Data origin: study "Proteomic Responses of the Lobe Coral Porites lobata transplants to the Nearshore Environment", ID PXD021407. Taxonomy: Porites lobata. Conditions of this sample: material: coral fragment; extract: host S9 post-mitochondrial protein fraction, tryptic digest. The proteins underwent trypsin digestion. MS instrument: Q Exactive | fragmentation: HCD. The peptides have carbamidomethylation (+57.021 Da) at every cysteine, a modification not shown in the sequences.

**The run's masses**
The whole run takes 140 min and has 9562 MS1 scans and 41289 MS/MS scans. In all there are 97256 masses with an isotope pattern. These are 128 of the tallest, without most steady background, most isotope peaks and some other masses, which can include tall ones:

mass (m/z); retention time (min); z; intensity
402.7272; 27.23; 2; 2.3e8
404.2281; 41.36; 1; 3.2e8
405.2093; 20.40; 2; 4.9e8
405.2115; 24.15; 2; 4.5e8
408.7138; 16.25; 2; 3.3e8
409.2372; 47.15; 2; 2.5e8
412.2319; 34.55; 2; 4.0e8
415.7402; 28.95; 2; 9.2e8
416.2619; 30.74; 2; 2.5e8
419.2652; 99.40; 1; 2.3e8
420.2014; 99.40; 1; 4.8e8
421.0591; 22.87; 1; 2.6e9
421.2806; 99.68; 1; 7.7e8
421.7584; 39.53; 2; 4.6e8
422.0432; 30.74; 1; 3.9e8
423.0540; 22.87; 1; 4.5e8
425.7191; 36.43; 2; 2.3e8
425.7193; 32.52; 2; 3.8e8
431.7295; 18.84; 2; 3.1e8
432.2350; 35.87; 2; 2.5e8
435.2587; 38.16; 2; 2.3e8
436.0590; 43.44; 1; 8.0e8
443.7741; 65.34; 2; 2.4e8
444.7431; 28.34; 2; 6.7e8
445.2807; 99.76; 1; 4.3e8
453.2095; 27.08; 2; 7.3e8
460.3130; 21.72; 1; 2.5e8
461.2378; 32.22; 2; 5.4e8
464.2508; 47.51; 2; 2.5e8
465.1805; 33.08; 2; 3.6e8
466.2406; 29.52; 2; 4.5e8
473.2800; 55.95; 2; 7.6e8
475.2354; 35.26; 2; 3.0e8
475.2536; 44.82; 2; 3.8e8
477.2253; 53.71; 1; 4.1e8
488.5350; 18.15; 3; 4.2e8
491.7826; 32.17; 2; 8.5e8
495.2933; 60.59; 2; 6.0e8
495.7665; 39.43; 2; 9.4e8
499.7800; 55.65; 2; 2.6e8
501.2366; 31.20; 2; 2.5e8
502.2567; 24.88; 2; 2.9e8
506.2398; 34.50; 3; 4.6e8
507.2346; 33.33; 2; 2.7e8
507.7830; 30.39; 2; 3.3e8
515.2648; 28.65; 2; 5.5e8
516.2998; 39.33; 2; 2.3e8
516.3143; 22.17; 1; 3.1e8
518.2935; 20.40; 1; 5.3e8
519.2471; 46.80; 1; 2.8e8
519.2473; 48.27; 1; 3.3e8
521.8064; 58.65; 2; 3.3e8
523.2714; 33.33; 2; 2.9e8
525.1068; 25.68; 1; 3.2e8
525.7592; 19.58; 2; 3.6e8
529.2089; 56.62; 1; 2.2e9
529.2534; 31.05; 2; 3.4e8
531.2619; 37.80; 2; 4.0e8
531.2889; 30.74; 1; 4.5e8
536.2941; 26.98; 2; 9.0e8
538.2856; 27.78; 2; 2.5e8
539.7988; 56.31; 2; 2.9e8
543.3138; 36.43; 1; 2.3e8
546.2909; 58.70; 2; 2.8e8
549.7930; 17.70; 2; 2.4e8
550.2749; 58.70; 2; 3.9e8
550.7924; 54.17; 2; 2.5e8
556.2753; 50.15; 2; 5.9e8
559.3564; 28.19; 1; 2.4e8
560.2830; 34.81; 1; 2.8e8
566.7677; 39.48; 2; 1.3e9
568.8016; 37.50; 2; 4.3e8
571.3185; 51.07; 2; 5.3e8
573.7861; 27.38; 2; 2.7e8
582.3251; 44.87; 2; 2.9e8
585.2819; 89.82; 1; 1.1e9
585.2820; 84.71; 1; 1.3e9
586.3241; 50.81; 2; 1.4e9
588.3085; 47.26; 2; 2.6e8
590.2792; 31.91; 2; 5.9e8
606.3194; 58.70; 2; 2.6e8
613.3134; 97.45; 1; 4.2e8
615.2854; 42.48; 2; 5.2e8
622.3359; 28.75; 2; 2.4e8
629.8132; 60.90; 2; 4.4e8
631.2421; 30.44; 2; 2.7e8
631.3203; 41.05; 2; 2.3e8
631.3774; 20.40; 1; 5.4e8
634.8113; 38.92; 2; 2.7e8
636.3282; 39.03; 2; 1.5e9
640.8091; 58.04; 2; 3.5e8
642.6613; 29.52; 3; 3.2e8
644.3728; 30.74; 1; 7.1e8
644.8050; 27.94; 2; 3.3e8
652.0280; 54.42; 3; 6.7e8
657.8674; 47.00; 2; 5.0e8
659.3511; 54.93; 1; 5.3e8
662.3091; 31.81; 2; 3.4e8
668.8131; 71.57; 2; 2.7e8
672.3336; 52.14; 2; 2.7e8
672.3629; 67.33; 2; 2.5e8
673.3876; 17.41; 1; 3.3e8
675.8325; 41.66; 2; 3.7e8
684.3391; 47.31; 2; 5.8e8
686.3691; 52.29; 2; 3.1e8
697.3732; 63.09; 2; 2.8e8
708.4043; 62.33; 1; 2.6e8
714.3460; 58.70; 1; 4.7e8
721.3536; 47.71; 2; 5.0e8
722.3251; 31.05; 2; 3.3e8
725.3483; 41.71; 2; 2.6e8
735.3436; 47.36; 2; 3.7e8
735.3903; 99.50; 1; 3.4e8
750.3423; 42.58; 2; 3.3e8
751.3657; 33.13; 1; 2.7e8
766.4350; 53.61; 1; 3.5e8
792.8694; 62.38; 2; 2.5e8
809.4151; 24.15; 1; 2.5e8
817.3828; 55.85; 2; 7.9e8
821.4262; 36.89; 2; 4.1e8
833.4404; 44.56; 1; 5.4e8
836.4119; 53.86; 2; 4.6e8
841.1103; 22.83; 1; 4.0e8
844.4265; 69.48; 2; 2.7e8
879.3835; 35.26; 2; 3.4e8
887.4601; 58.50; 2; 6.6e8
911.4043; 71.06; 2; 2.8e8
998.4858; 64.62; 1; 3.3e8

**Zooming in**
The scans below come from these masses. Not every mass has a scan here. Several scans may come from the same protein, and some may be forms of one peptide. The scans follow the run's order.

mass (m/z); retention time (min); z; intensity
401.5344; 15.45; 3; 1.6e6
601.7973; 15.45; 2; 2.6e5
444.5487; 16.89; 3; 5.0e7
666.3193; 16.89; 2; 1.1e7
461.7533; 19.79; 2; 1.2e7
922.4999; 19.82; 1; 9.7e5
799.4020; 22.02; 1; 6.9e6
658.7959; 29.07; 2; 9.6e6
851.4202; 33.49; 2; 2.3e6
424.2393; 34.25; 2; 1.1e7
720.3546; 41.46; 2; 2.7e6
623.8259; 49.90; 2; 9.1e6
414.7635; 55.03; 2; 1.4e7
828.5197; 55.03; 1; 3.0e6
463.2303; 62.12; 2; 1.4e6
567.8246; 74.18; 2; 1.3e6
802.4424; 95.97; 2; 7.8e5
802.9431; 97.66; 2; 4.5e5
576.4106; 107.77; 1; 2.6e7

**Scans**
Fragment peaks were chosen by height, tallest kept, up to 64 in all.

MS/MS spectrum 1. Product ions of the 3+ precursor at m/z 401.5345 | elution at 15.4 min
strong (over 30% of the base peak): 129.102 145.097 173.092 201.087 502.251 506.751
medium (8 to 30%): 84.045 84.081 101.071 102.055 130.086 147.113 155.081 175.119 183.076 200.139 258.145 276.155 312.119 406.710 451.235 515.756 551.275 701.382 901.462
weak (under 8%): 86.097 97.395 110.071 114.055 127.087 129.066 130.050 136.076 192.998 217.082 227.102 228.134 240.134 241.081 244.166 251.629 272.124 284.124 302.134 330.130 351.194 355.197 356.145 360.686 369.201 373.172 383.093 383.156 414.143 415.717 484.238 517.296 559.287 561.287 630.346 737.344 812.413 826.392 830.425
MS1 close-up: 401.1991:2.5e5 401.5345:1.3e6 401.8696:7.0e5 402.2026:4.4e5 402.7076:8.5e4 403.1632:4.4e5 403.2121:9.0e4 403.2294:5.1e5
What it could be: {"TAEAEAKPEEK": "99%"}
Assigned peaks: 84.045 = immonium E-H2O; 84.081 = immonium K-NH3; 102.055 = immonium E; 129.102 = y1-H2O; 130.086 = y1-NH3; 145.097 = a2; 147.113 = y1; 155.081 = b2-H2O; 173.092 = b2; 183.076 = int(AE-H2O); 200.139 = int(AK); 201.087 = int(AE); 227.102 = int(PE); 251.629 = y4++; 258.145 = y2-H2O; 272.124 = int(AEA); 276.155 = y2; 284.124 = b3-H2O; 302.134 = b3; 312.119 = int(EAE-H2O); 330.130 = int(EAE); 351.194 = y6++; 355.197 = int(KPE); 356.145 = int(PEE); 373.172 = b4; 406.710 = y7-H2O++; 415.717 = y7++; 451.235 = y8++; 484.238 = y4-H2O; 502.251 = y4; 506.751 = y9-H2O++; 515.756 = y9++; 551.275 = y10++; 630.346 = y5; 701.382 = y6; 812.413 = y7-H2O; 830.425 = y7; 901.462 = y8

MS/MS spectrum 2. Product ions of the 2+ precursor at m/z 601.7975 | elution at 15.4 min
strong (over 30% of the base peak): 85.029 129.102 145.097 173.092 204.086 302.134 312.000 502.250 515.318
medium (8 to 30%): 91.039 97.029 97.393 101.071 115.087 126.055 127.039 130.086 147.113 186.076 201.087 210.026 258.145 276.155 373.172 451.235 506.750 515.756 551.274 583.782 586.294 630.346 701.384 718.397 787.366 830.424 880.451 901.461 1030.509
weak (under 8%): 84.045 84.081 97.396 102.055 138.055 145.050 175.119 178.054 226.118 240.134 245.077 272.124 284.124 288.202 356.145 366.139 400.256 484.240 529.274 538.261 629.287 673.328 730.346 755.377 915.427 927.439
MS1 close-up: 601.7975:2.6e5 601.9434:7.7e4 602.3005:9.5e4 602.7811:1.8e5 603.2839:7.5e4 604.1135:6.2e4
The same neutral mass as scan 1, in a different charge state and at about the same time. Recurring here: that scan's y4, y5, y6, y7, y8, y8++, y9++ and y10++.
What it could be: {"TAEAEAKPEEK": "99%"}
Assigned peaks: 84.045 = immonium E-H2O; 84.081 = immonium K-NH3; 102.055 = immonium E; 129.102 = y1-H2O; 130.086 = y1-NH3; 145.097 = a2; 147.113 = y1; 173.092 = b2; 201.087 = int(AE); 258.145 = y2-H2O; 272.124 = int(AEA); 276.155 = y2; 284.124 = b3-H2O; 302.134 = b3; 356.145 = int(PEE); 373.172 = b4; 451.235 = y8++; 484.240 = y4-H2O; 502.250 = y4; 506.750 = y9-H2O++; 515.756 = y9++; 551.274 = y10++; 630.346 = y5; 701.384 = y6; 830.424 = y7; 901.461 = y8; 927.439 = b9; 1030.509 = y9

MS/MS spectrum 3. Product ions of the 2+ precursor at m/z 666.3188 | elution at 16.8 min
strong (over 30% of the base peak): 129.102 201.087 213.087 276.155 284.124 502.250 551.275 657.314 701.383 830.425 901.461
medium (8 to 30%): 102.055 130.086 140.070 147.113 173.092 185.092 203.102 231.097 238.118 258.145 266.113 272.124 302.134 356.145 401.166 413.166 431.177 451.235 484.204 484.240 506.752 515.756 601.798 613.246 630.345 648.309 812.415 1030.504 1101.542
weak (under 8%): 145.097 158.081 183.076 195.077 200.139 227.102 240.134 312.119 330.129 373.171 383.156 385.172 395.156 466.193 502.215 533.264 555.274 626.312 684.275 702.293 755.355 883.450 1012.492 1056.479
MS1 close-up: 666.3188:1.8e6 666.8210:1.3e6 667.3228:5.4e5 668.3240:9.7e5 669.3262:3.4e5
Relative to scan 1, this peptide measures about 129.04 Da heavier. Recurring here: that scan's y4, y5, y6, y7, y8, y8++, y9++ and y10++. Moved by the same mass: scan 1's b2 to 302.134 (b3 here), b3 to 431.177 (b4 here), b4 to 502.215 (b5 here).
What it could be: {"ETAEAEAKPEEK": "99%"}
Assigned peaks: 102.055 = a1; 129.102 = y1-H2O; 130.086 = y1-NH3; 145.097 = int(TA-CO); 147.113 = y1; 173.092 = int(TA); 183.076 = int(AE-H2O); 200.139 = int(AK); 201.087 = int(AE); 203.102 = a2; 213.087 = b2-H2O; 227.102 = int(PE); 231.097 = b2; 258.145 = y2-H2O; 272.124 = int(AEA); 276.155 = y2; 284.124 = b3-H2O; 302.134 = b3; 312.119 = int(EAE-H2O); 330.129 = int(EAE); 356.145 = int(PEE); 373.171 = int(TAEA); 401.166 = int(AEAE); 413.166 = b4-H2O; 431.177 = b4; 451.235 = y8++; 484.204 = b5-H2O; 484.240 = y4-H2O; 502.215 = b5; 502.250 = y4; 506.752 = y9-H2O++; 515.756 = y9++; 551.275 = y10++; 601.798 = y11++; 613.246 = b6-H2O; 630.345 = y5; 657.314 = parent-H2O++; 701.383 = y6; 702.293 = b7; 812.415 = y7-H2O; 830.425 = y7; 883.450 = y8-H2O; 901.461 = y8; 1012.492 = y9-H2O; 1030.504 = y9; 1056.479 = b10; 1101.542 = y10

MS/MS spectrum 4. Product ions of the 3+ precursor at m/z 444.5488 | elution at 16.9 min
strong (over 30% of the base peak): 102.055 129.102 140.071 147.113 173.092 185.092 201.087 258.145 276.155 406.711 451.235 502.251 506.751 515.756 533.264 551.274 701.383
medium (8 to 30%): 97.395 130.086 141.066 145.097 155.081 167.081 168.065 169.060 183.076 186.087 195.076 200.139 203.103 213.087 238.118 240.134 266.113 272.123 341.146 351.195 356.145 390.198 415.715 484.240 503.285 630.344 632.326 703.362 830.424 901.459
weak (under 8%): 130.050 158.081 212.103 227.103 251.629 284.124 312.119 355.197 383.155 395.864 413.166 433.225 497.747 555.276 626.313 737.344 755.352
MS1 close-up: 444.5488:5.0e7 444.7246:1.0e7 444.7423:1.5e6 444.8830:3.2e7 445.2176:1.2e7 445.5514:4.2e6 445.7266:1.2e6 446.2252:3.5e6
Same neutral mass as scan 3, in a different charge state and at about the same time. Shared peaks include that scan's y4, y5, y6, y7, y8, y8++, y9++ and y10++.
What it could be: {"ETAEAEAKPEEK": "99%"}
Assigned peaks: 102.055 = a1; 129.102 = y1-H2O; 130.086 = y1-NH3; 145.097 = int(TA-CO); 147.113 = y1; 155.081 = int(TA-H2O); 173.092 = int(TA); 183.076 = int(AE-H2O); 200.139 = int(AK); 201.087 = int(AE); 203.103 = y3++; 213.087 = b2-H2O; 227.103 = int(PE); 251.629 = y4++; 258.145 = y2-H2O; 272.123 = int(AEA); 276.155 = y2; 284.124 = b3-H2O; 351.195 = y6++; 355.197 = int(KPE); 356.145 = int(PEE); 406.711 = y7-H2O++; 413.166 = b4-H2O; 415.715 = y7++; 451.235 = y8++; 484.240 = y4-H2O; 502.251 = y4; 506.751 = y9-H2O++; 515.756 = y9++; 551.274 = y10++; 630.344 = y5; 701.383 = y6; 830.424 = y7; 901.459 = y8

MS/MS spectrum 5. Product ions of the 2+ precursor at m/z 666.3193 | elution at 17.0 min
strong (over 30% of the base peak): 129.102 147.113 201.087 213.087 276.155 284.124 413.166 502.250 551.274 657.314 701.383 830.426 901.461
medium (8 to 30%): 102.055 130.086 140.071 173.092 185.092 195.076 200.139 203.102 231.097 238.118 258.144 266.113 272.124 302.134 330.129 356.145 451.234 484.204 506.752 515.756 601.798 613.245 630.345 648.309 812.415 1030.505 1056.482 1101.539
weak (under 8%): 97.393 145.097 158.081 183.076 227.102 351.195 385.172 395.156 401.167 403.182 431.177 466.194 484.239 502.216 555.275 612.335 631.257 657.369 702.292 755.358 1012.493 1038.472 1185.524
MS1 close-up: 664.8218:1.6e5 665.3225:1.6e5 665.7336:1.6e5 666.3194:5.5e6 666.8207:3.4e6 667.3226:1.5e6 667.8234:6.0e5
Same neutral mass as scan 4, at another charge and at about the same time. Shared peaks include that scan's y5, y6, y6++, y7, y8, y8++, y9++ and y10++.
What it could be: {"ETAEAEAKPEEK": "99%"}
Assigned peaks: 102.055 = a1; 129.102 = y1-H2O; 130.086 = y1-NH3; 145.097 = int(TA-CO); 147.113 = y1; 173.092 = int(TA); 183.076 = int(AE-H2O); 200.139 = int(AK); 201.087 = int(AE); 203.102 = a2; 213.087 = b2-H2O; 227.102 = int(PE); 231.097 = b2; 258.144 = y2-H2O; 272.124 = int(AEA); 276.155 = y2; 284.124 = b3-H2O; 302.134 = b3; 330.129 = int(EAE); 351.195 = y6++; 356.145 = int(PEE); 401.167 = int(AEAE); 403.182 = a4; 413.166 = b4-H2O; 431.177 = b4; 451.234 = y8++; 484.204 = b5-H2O; 484.239 = y4-H2O; 502.216 = b5; 502.250 = y4; 506.752 = y9-H2O++; 515.756 = y9++; 551.274 = y10++; 601.798 = y11++; 612.335 = y5-H2O; 613.245 = b6-H2O; 630.345 = y5; 631.257 = b6; 657.314 = parent-H2O++; 701.383 = y6; 702.292 = b7; 812.415 = y7-H2O; 830.426 = y7; 901.461 = y8; 1012.493 = y9-H2O; 1030.505 = y9; 1038.472 = b10-H2O; 1056.482 = b10; 1101.539 = y10; 1185.524 = b11

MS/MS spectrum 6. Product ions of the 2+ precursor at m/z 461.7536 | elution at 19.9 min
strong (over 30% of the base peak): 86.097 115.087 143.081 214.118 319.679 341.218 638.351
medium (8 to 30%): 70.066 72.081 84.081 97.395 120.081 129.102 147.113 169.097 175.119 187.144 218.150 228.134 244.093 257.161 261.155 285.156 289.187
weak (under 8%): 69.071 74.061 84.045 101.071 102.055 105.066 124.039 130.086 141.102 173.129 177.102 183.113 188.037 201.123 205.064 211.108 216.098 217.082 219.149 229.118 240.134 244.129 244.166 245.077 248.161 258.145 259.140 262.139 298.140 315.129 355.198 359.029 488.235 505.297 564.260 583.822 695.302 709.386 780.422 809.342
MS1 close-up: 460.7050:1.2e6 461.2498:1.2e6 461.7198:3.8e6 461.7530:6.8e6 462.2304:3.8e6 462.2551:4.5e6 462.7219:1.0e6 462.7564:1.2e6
What it could be: {"AAAAPAEPPK": "99%"}
Assigned peaks: 70.066 = immonium P; 84.045 = immonium E-H2O; 84.081 = immonium K-NH3; 102.055 = immonium E; 115.087 = a2; 129.102 = y1-H2O; 130.086 = y1-NH3; 141.102 = int(AP-CO); 143.081 = b2; 147.113 = y1; 169.097 = int(AP); 214.118 = b3; 240.134 = int(AAP); 244.166 = y2; 257.161 = a4; 285.156 = b4; 298.140 = int(PAE); 319.679 = y6++; 341.218 = y3; 355.198 = y7++; 638.351 = y6; 709.386 = y7; 780.422 = y8

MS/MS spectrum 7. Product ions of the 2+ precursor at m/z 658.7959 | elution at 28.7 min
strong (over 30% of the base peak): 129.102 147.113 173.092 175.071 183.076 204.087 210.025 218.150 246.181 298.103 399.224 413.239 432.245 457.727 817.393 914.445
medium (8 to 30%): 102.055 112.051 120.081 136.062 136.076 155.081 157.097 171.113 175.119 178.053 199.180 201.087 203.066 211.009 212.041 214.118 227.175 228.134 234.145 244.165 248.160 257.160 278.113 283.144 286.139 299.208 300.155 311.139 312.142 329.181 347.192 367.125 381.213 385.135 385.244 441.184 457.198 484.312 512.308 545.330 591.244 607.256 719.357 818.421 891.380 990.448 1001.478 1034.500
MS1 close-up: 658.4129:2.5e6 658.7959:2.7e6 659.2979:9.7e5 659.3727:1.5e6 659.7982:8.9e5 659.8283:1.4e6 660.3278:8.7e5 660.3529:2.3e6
What it could be: {"EADSPPIDDETK": "99%"}
Assigned peaks: 102.055 = a1; 129.102 = y1-H2O; 147.113 = y1; 173.092 = a2; 183.076 = b2-H2O; 201.087 = b2; 248.160 = y2; 298.103 = b3-H2O; 385.135 = b4-H2O; 457.727 = y8++; 607.256 = y5; 817.393 = y7; 914.445 = y8; 1001.478 = y9

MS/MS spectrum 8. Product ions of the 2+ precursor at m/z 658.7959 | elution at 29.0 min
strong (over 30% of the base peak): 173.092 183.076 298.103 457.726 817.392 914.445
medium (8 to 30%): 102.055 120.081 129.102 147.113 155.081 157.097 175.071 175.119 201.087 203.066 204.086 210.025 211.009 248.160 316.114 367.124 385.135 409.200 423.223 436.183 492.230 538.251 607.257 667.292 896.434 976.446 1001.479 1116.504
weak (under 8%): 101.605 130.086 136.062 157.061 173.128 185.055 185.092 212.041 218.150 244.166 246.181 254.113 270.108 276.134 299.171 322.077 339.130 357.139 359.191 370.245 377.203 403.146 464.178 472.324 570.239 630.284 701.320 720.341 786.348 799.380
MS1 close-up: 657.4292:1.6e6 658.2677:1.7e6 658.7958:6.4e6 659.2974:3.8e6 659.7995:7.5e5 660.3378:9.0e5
Same precursor as scan 7 and at about the same time. Shared peaks include that scan's b2, y1, y2, y5, y7, y8, y8++ and y9.
What it could be: {"EADSPPIDDETK": "99%"}
Assigned peaks: 102.055 = a1; 129.102 = y1-H2O; 130.086 = y1-NH3; 147.113 = y1; 157.097 = int(SP-CO); 173.092 = a2; 175.071 = int(DS-CO); 183.076 = b2-H2O; 185.055 = int(DS-H2O); 185.092 = int(SP); 201.087 = b2; 203.066 = int(DS); 248.160 = y2; 298.103 = b3-H2O; 316.114 = b3; 359.191 = y3-H2O; 377.203 = y3; 385.135 = b4-H2O; 403.146 = b4; 409.200 = y7++; 423.223 = int(PPID); 457.726 = y8++; 492.230 = y4; 538.251 = int(PPIDD); 570.239 = int(PIDDE); 607.257 = y5; 667.292 = int(PPIDDE); 720.341 = y6; 799.380 = y7-H2O; 817.392 = y7; 896.434 = y8-H2O; 914.445 = y8; 1001.479 = y9; 1116.504 = y10

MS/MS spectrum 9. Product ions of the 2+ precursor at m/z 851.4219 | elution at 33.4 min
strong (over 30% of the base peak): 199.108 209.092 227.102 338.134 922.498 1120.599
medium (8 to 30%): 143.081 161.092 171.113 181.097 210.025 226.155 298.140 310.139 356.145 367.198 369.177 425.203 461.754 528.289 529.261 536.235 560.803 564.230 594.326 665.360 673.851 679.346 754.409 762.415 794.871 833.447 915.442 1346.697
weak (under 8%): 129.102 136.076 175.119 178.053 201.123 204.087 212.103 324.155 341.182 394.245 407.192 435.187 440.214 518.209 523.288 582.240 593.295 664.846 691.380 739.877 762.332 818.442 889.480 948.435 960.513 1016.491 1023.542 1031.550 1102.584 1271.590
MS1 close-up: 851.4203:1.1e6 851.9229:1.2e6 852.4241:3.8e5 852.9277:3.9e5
What it could be: {"EPEPEPTPAPKPEAAAA": "99%"}
Assigned peaks: 143.081 = y2-H2O; 161.092 = y2; 199.108 = a2; 209.092 = b2-H2O; 226.155 = int(PK); 227.102 = b2; 298.140 = int(PEA); 324.155 = int(PEP); 338.134 = b3-H2O; 356.145 = b3; 367.198 = int(PTPA); 369.177 = int(PEAA); 394.245 = int(PAPK); 425.203 = int(PEPT); 435.187 = b4-H2O; 440.214 = int(PEAAA); 461.754 = y10++; 523.288 = int(PKPEA); 529.261 = y6; 560.803 = y12++; 564.230 = b5-H2O; 582.240 = b5; 593.295 = int(PEPTPA); 594.326 = int(PKPEAA); 664.846 = y14-H2O++; 673.851 = y14++; 754.409 = y8; 762.332 = b7-H2O; 922.498 = y10; 948.435 = b9; 1023.542 = y11; 1102.584 = y12-H2O; 1120.599 = y12; 1346.697 = y14

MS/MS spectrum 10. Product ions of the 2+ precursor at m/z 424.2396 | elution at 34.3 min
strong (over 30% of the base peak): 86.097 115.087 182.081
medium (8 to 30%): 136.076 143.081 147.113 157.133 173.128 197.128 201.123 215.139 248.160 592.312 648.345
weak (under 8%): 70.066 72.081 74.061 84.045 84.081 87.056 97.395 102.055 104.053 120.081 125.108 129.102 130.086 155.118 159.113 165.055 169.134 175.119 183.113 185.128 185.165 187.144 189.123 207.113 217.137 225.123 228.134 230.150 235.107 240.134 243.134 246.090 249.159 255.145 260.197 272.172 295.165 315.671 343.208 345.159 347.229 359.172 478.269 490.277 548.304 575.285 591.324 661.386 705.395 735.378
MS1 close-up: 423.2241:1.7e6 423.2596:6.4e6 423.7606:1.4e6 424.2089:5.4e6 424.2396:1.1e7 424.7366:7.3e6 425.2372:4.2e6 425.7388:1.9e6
What it could be: {"AALNMVTK": "99%"}
Assigned peaks: 72.081 = immonium V; 74.061 = immonium T; 84.081 = immonium K-NH3; 86.097 = immonium L/I; 87.056 = immonium N; 104.053 = immonium M; 115.087 = a2; 129.102 = y1-H2O; 130.086 = y1-NH3; 143.081 = b2; 147.113 = y1; 157.133 = int(AL-CO); 173.128 = int(VT-CO); 183.113 = int(VT-H2O); 185.128 = int(AL); 201.123 = int(VT); 228.134 = int(LN); 230.150 = y2-H2O; 246.090 = int(NM); 248.160 = y2; 345.159 = int(NMV); 347.229 = y3; 359.172 = int(LNM); 478.269 = y4; 575.285 = y5-NH3; 592.312 = y5; 705.395 = y6

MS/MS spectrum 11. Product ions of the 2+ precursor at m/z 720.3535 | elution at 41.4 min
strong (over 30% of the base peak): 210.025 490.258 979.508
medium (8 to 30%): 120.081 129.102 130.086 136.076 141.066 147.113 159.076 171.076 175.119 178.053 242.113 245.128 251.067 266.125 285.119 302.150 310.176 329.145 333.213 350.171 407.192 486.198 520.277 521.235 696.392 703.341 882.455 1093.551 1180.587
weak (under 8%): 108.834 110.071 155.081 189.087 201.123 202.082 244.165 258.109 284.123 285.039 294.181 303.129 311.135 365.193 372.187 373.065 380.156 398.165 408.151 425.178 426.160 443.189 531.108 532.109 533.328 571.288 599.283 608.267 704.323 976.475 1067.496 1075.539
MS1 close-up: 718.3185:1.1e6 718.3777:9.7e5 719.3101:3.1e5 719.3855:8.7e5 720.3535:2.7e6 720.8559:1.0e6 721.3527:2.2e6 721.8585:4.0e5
What it could be: {"ASTSNPGEYSLSVK": "99%"}
Assigned peaks: 129.102 = y1-H2O; 130.086 = y1-NH3; 136.076 = immonium Y; 141.066 = b2-H2O; 147.113 = y1; 155.081 = int(PG); 159.076 = b2; 171.076 = int(ST-H2O); 189.087 = int(ST); 201.123 = int(SL); 202.082 = int(SN); 242.113 = b3-H2O; 284.123 = int(PGE); 285.119 = int(TSN-H2O); 303.129 = int(TSN); 329.145 = b4-H2O; 333.213 = y3; 398.165 = int(NPGE); 443.189 = b5-H2O; 490.258 = y9++; 533.328 = y5; 696.392 = y6; 882.455 = y8; 979.508 = y9; 1075.539 = y10-H2O; 1093.551 = y10; 1180.587 = y11

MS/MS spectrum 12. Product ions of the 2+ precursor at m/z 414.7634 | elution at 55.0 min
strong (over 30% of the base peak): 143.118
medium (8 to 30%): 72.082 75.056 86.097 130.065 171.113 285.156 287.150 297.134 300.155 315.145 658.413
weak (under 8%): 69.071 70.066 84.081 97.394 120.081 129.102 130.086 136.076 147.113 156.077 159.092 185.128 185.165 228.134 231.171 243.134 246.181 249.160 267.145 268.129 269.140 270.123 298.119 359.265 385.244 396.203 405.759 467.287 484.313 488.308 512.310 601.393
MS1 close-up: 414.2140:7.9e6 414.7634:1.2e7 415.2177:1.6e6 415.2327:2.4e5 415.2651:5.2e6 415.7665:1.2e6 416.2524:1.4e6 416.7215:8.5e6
What it could be: {"GIGLELVK": "99%"}
Assigned peaks: 72.082 = immonium V; 84.081 = immonium K-NH3; 86.097 = immonium L/I; 129.102 = y1-H2O; 130.086 = y1-NH3; 143.118 = a2; 147.113 = y1; 171.113 = b2; 228.134 = b3; 243.134 = int(LE); 246.181 = y2; 300.155 = int(GLE); 359.265 = y3; 405.759 = parent-H2O++; 488.308 = y4; 601.393 = y5; 658.413 = y6

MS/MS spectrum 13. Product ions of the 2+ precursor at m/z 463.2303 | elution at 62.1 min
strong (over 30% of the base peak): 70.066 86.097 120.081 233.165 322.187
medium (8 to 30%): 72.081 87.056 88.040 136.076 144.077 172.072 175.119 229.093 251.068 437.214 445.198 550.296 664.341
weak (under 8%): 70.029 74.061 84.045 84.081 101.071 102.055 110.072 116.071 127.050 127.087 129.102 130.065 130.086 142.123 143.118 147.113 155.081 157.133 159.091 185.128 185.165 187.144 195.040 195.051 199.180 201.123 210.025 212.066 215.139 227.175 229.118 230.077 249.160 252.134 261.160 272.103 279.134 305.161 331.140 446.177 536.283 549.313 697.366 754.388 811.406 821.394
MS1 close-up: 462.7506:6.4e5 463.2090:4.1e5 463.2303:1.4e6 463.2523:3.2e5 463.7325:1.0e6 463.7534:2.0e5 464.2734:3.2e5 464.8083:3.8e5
What it could be: {"NGGFLDFR": "99%"}
Assigned peaks: 86.097 = immonium L/I; 87.056 = a1; 88.040 = immonium D; 120.081 = immonium F; 144.077 = a2; 172.072 = b2; 175.119 = y1; 201.123 = int(LD-CO); 212.066 = b3-NH3; 229.093 = b3; 229.118 = int(LD); 233.165 = int(FL-CO); 261.160 = int(FL); 305.161 = y2-NH3; 322.187 = y2; 437.214 = y3; 550.296 = y4; 697.366 = y5; 754.388 = y6; 811.406 = y7

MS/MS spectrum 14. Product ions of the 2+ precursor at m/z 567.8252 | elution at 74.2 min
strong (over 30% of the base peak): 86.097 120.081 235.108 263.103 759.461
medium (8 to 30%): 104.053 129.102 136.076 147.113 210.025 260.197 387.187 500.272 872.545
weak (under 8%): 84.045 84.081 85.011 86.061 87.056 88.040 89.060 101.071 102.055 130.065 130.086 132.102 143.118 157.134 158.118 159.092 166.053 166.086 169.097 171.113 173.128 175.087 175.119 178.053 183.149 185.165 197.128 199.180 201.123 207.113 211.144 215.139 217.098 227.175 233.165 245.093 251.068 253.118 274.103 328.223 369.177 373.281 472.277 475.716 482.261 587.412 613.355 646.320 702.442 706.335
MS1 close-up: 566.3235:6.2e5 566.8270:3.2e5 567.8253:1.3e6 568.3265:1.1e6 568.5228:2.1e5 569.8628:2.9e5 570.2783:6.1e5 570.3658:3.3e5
What it could be: {"DFLGDTLIIK": "99%"}
Assigned peaks: 84.081 = immonium K-NH3; 86.097 = immonium L/I; 88.040 = a1; 120.081 = immonium F; 129.102 = y1-H2O; 130.086 = y1-NH3; 143.118 = int(LG-CO); 147.113 = y1; 171.113 = int(LG); 197.128 = int(TL-H2O); 199.180 = int(LI-CO); 215.139 = int(TL); 227.175 = int(LI); 235.108 = a2; 245.093 = b2-H2O; 260.197 = y2; 263.103 = b2; 274.103 = int(GDT); 328.223 = int(TLI); 373.281 = y3; 387.187 = int(LGDT); 587.412 = y5; 702.442 = y6; 759.461 = y7; 872.545 = y8

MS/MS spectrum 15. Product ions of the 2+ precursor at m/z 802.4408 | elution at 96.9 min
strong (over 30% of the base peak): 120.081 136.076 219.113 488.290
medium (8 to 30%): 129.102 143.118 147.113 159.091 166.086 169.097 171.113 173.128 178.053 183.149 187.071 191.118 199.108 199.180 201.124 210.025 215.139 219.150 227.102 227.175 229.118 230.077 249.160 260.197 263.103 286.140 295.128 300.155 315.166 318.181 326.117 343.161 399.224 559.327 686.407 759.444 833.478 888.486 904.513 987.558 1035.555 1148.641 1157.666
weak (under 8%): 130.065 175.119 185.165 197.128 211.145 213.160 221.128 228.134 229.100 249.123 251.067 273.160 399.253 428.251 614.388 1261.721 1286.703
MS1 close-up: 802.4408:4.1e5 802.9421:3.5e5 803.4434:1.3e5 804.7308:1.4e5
What it could be: {"FAVEGLVESLAPMLK": "99%"}
Assigned peaks: 120.081 = immonium F; 129.102 = y1-H2O; 147.113 = y1; 191.118 = a2; 219.113 = b2; 260.197 = y2; 286.140 = int(VEG); 300.155 = int(AVE); 318.181 = b3; 399.224 = int(VEGL); 488.290 = y4; 559.327 = y5; 759.444 = y7; 888.486 = y8; 987.558 = y9; 1157.666 = y11; 1286.703 = y12

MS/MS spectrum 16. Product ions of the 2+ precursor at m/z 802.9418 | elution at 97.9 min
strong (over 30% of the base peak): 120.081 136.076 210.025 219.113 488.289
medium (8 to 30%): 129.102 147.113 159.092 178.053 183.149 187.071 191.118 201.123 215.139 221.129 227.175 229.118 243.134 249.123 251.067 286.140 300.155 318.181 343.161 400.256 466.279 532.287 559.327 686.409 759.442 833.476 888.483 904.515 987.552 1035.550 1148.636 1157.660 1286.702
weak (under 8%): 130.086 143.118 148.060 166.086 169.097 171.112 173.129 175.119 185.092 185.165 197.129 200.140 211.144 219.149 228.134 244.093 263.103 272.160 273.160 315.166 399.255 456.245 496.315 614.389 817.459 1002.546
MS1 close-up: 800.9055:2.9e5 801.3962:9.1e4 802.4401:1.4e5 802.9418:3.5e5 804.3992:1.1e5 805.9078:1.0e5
What it could be: {"FAVEGLVESLAPMLK selected as M+1": "99%"}
Assigned peaks: 120.081 = immonium F; 129.102 = y1-H2O; 130.086 = y1-NH3; 147.113 = y1; 191.118 = a2; 219.113 = b2; 272.160 = int(SLA); 286.140 = int(VEG); 300.155 = int(AVE); 318.181 = b3; 488.289 = y4; 559.327 = y5; 759.442 = y7; 888.483 = y8; 987.552 = y9; 1157.660 = y11; 1286.702 = y12

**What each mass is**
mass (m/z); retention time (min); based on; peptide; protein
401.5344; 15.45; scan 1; TAEAEAKPEEK; Enoyl reductase (ER) domain-containing protein (A0ABN8QZ56)
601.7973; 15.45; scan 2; TAEAEAKPEEK; Enoyl reductase (ER) domain-containing protein (A0ABN8QZ56)
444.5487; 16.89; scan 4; ETAEAEAKPEEK; Enoyl reductase (ER) domain-containing protein (A0ABN8QZ56)
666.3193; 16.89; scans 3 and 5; ETAEAEAKPEEK; Enoyl reductase (ER) domain-containing protein (A0ABN8QZ56)
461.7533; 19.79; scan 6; AAAAPAEPPK; Enoyl reductase (ER) domain-containing protein (A0ABN8QZ56)
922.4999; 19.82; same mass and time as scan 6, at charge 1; AAAAPAEPPK; Enoyl reductase (ER) domain-containing protein (A0ABN8QZ56)
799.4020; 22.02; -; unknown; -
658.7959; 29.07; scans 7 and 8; EADSPPIDDETK; Retinol dehydrogenase 8 (A0ABN8ND00)
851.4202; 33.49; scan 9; EPEPEPTPAPKPEAAAA; Enoyl reductase (ER) domain-containing protein (A0ABN8QZ56)
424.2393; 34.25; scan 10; AALNMVTK; C-factor (A0ABN8RLC1)
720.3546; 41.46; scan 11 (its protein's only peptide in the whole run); ASTSNPGEYSLSVK; Dual adapter for phosphotyrosine and 3-phosphotyrosine and 3-phosphoinositide (A0ABN8PL12) (rests on one peptide)
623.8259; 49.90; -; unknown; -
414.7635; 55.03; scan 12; GIGLELVK; C-factor (A0ABN8RLC1)
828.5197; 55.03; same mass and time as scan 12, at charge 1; GIGLELVK; C-factor (A0ABN8RLC1)
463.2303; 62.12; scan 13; NGGFLDFR; C-factor (A0ABN8RLC1)
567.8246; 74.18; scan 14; DFLGDTLIIK; Retinol dehydrogenase 8 (A0ABN8ND00)
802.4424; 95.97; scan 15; FAVEGLVESLAPMLK; Retinol dehydrogenase 8 (A0ABN8ND00)
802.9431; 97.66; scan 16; FAVEGLVESLAPMLK selected as M+1; Retinol dehydrogenase 8 (A0ABN8ND00)
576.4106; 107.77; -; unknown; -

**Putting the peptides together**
- Scans 1, 2, 3, 4, 5, 6 and 9: 4 peptides of Enoyl reductase (ER) domain-containing protein (PLOB_00011468, A0ABN8QZ56). These scans cover residues 376-411 of its 477 residues.
- Scans 7, 8, 14, 15 and 16: 3 peptides of Retinol dehydrogenase 8 (PLOB_00012522, A0ABN8ND00). These scans cover residues 52-61, 161-175 and 203-214 of its 287 residues.
- Scans 10, 12 and 13: 3 peptides of C-factor (PLOB_00021123, A0ABN8RLC1). These scans cover residues 24-31, 243-250 and 441-448 of its 514 residues.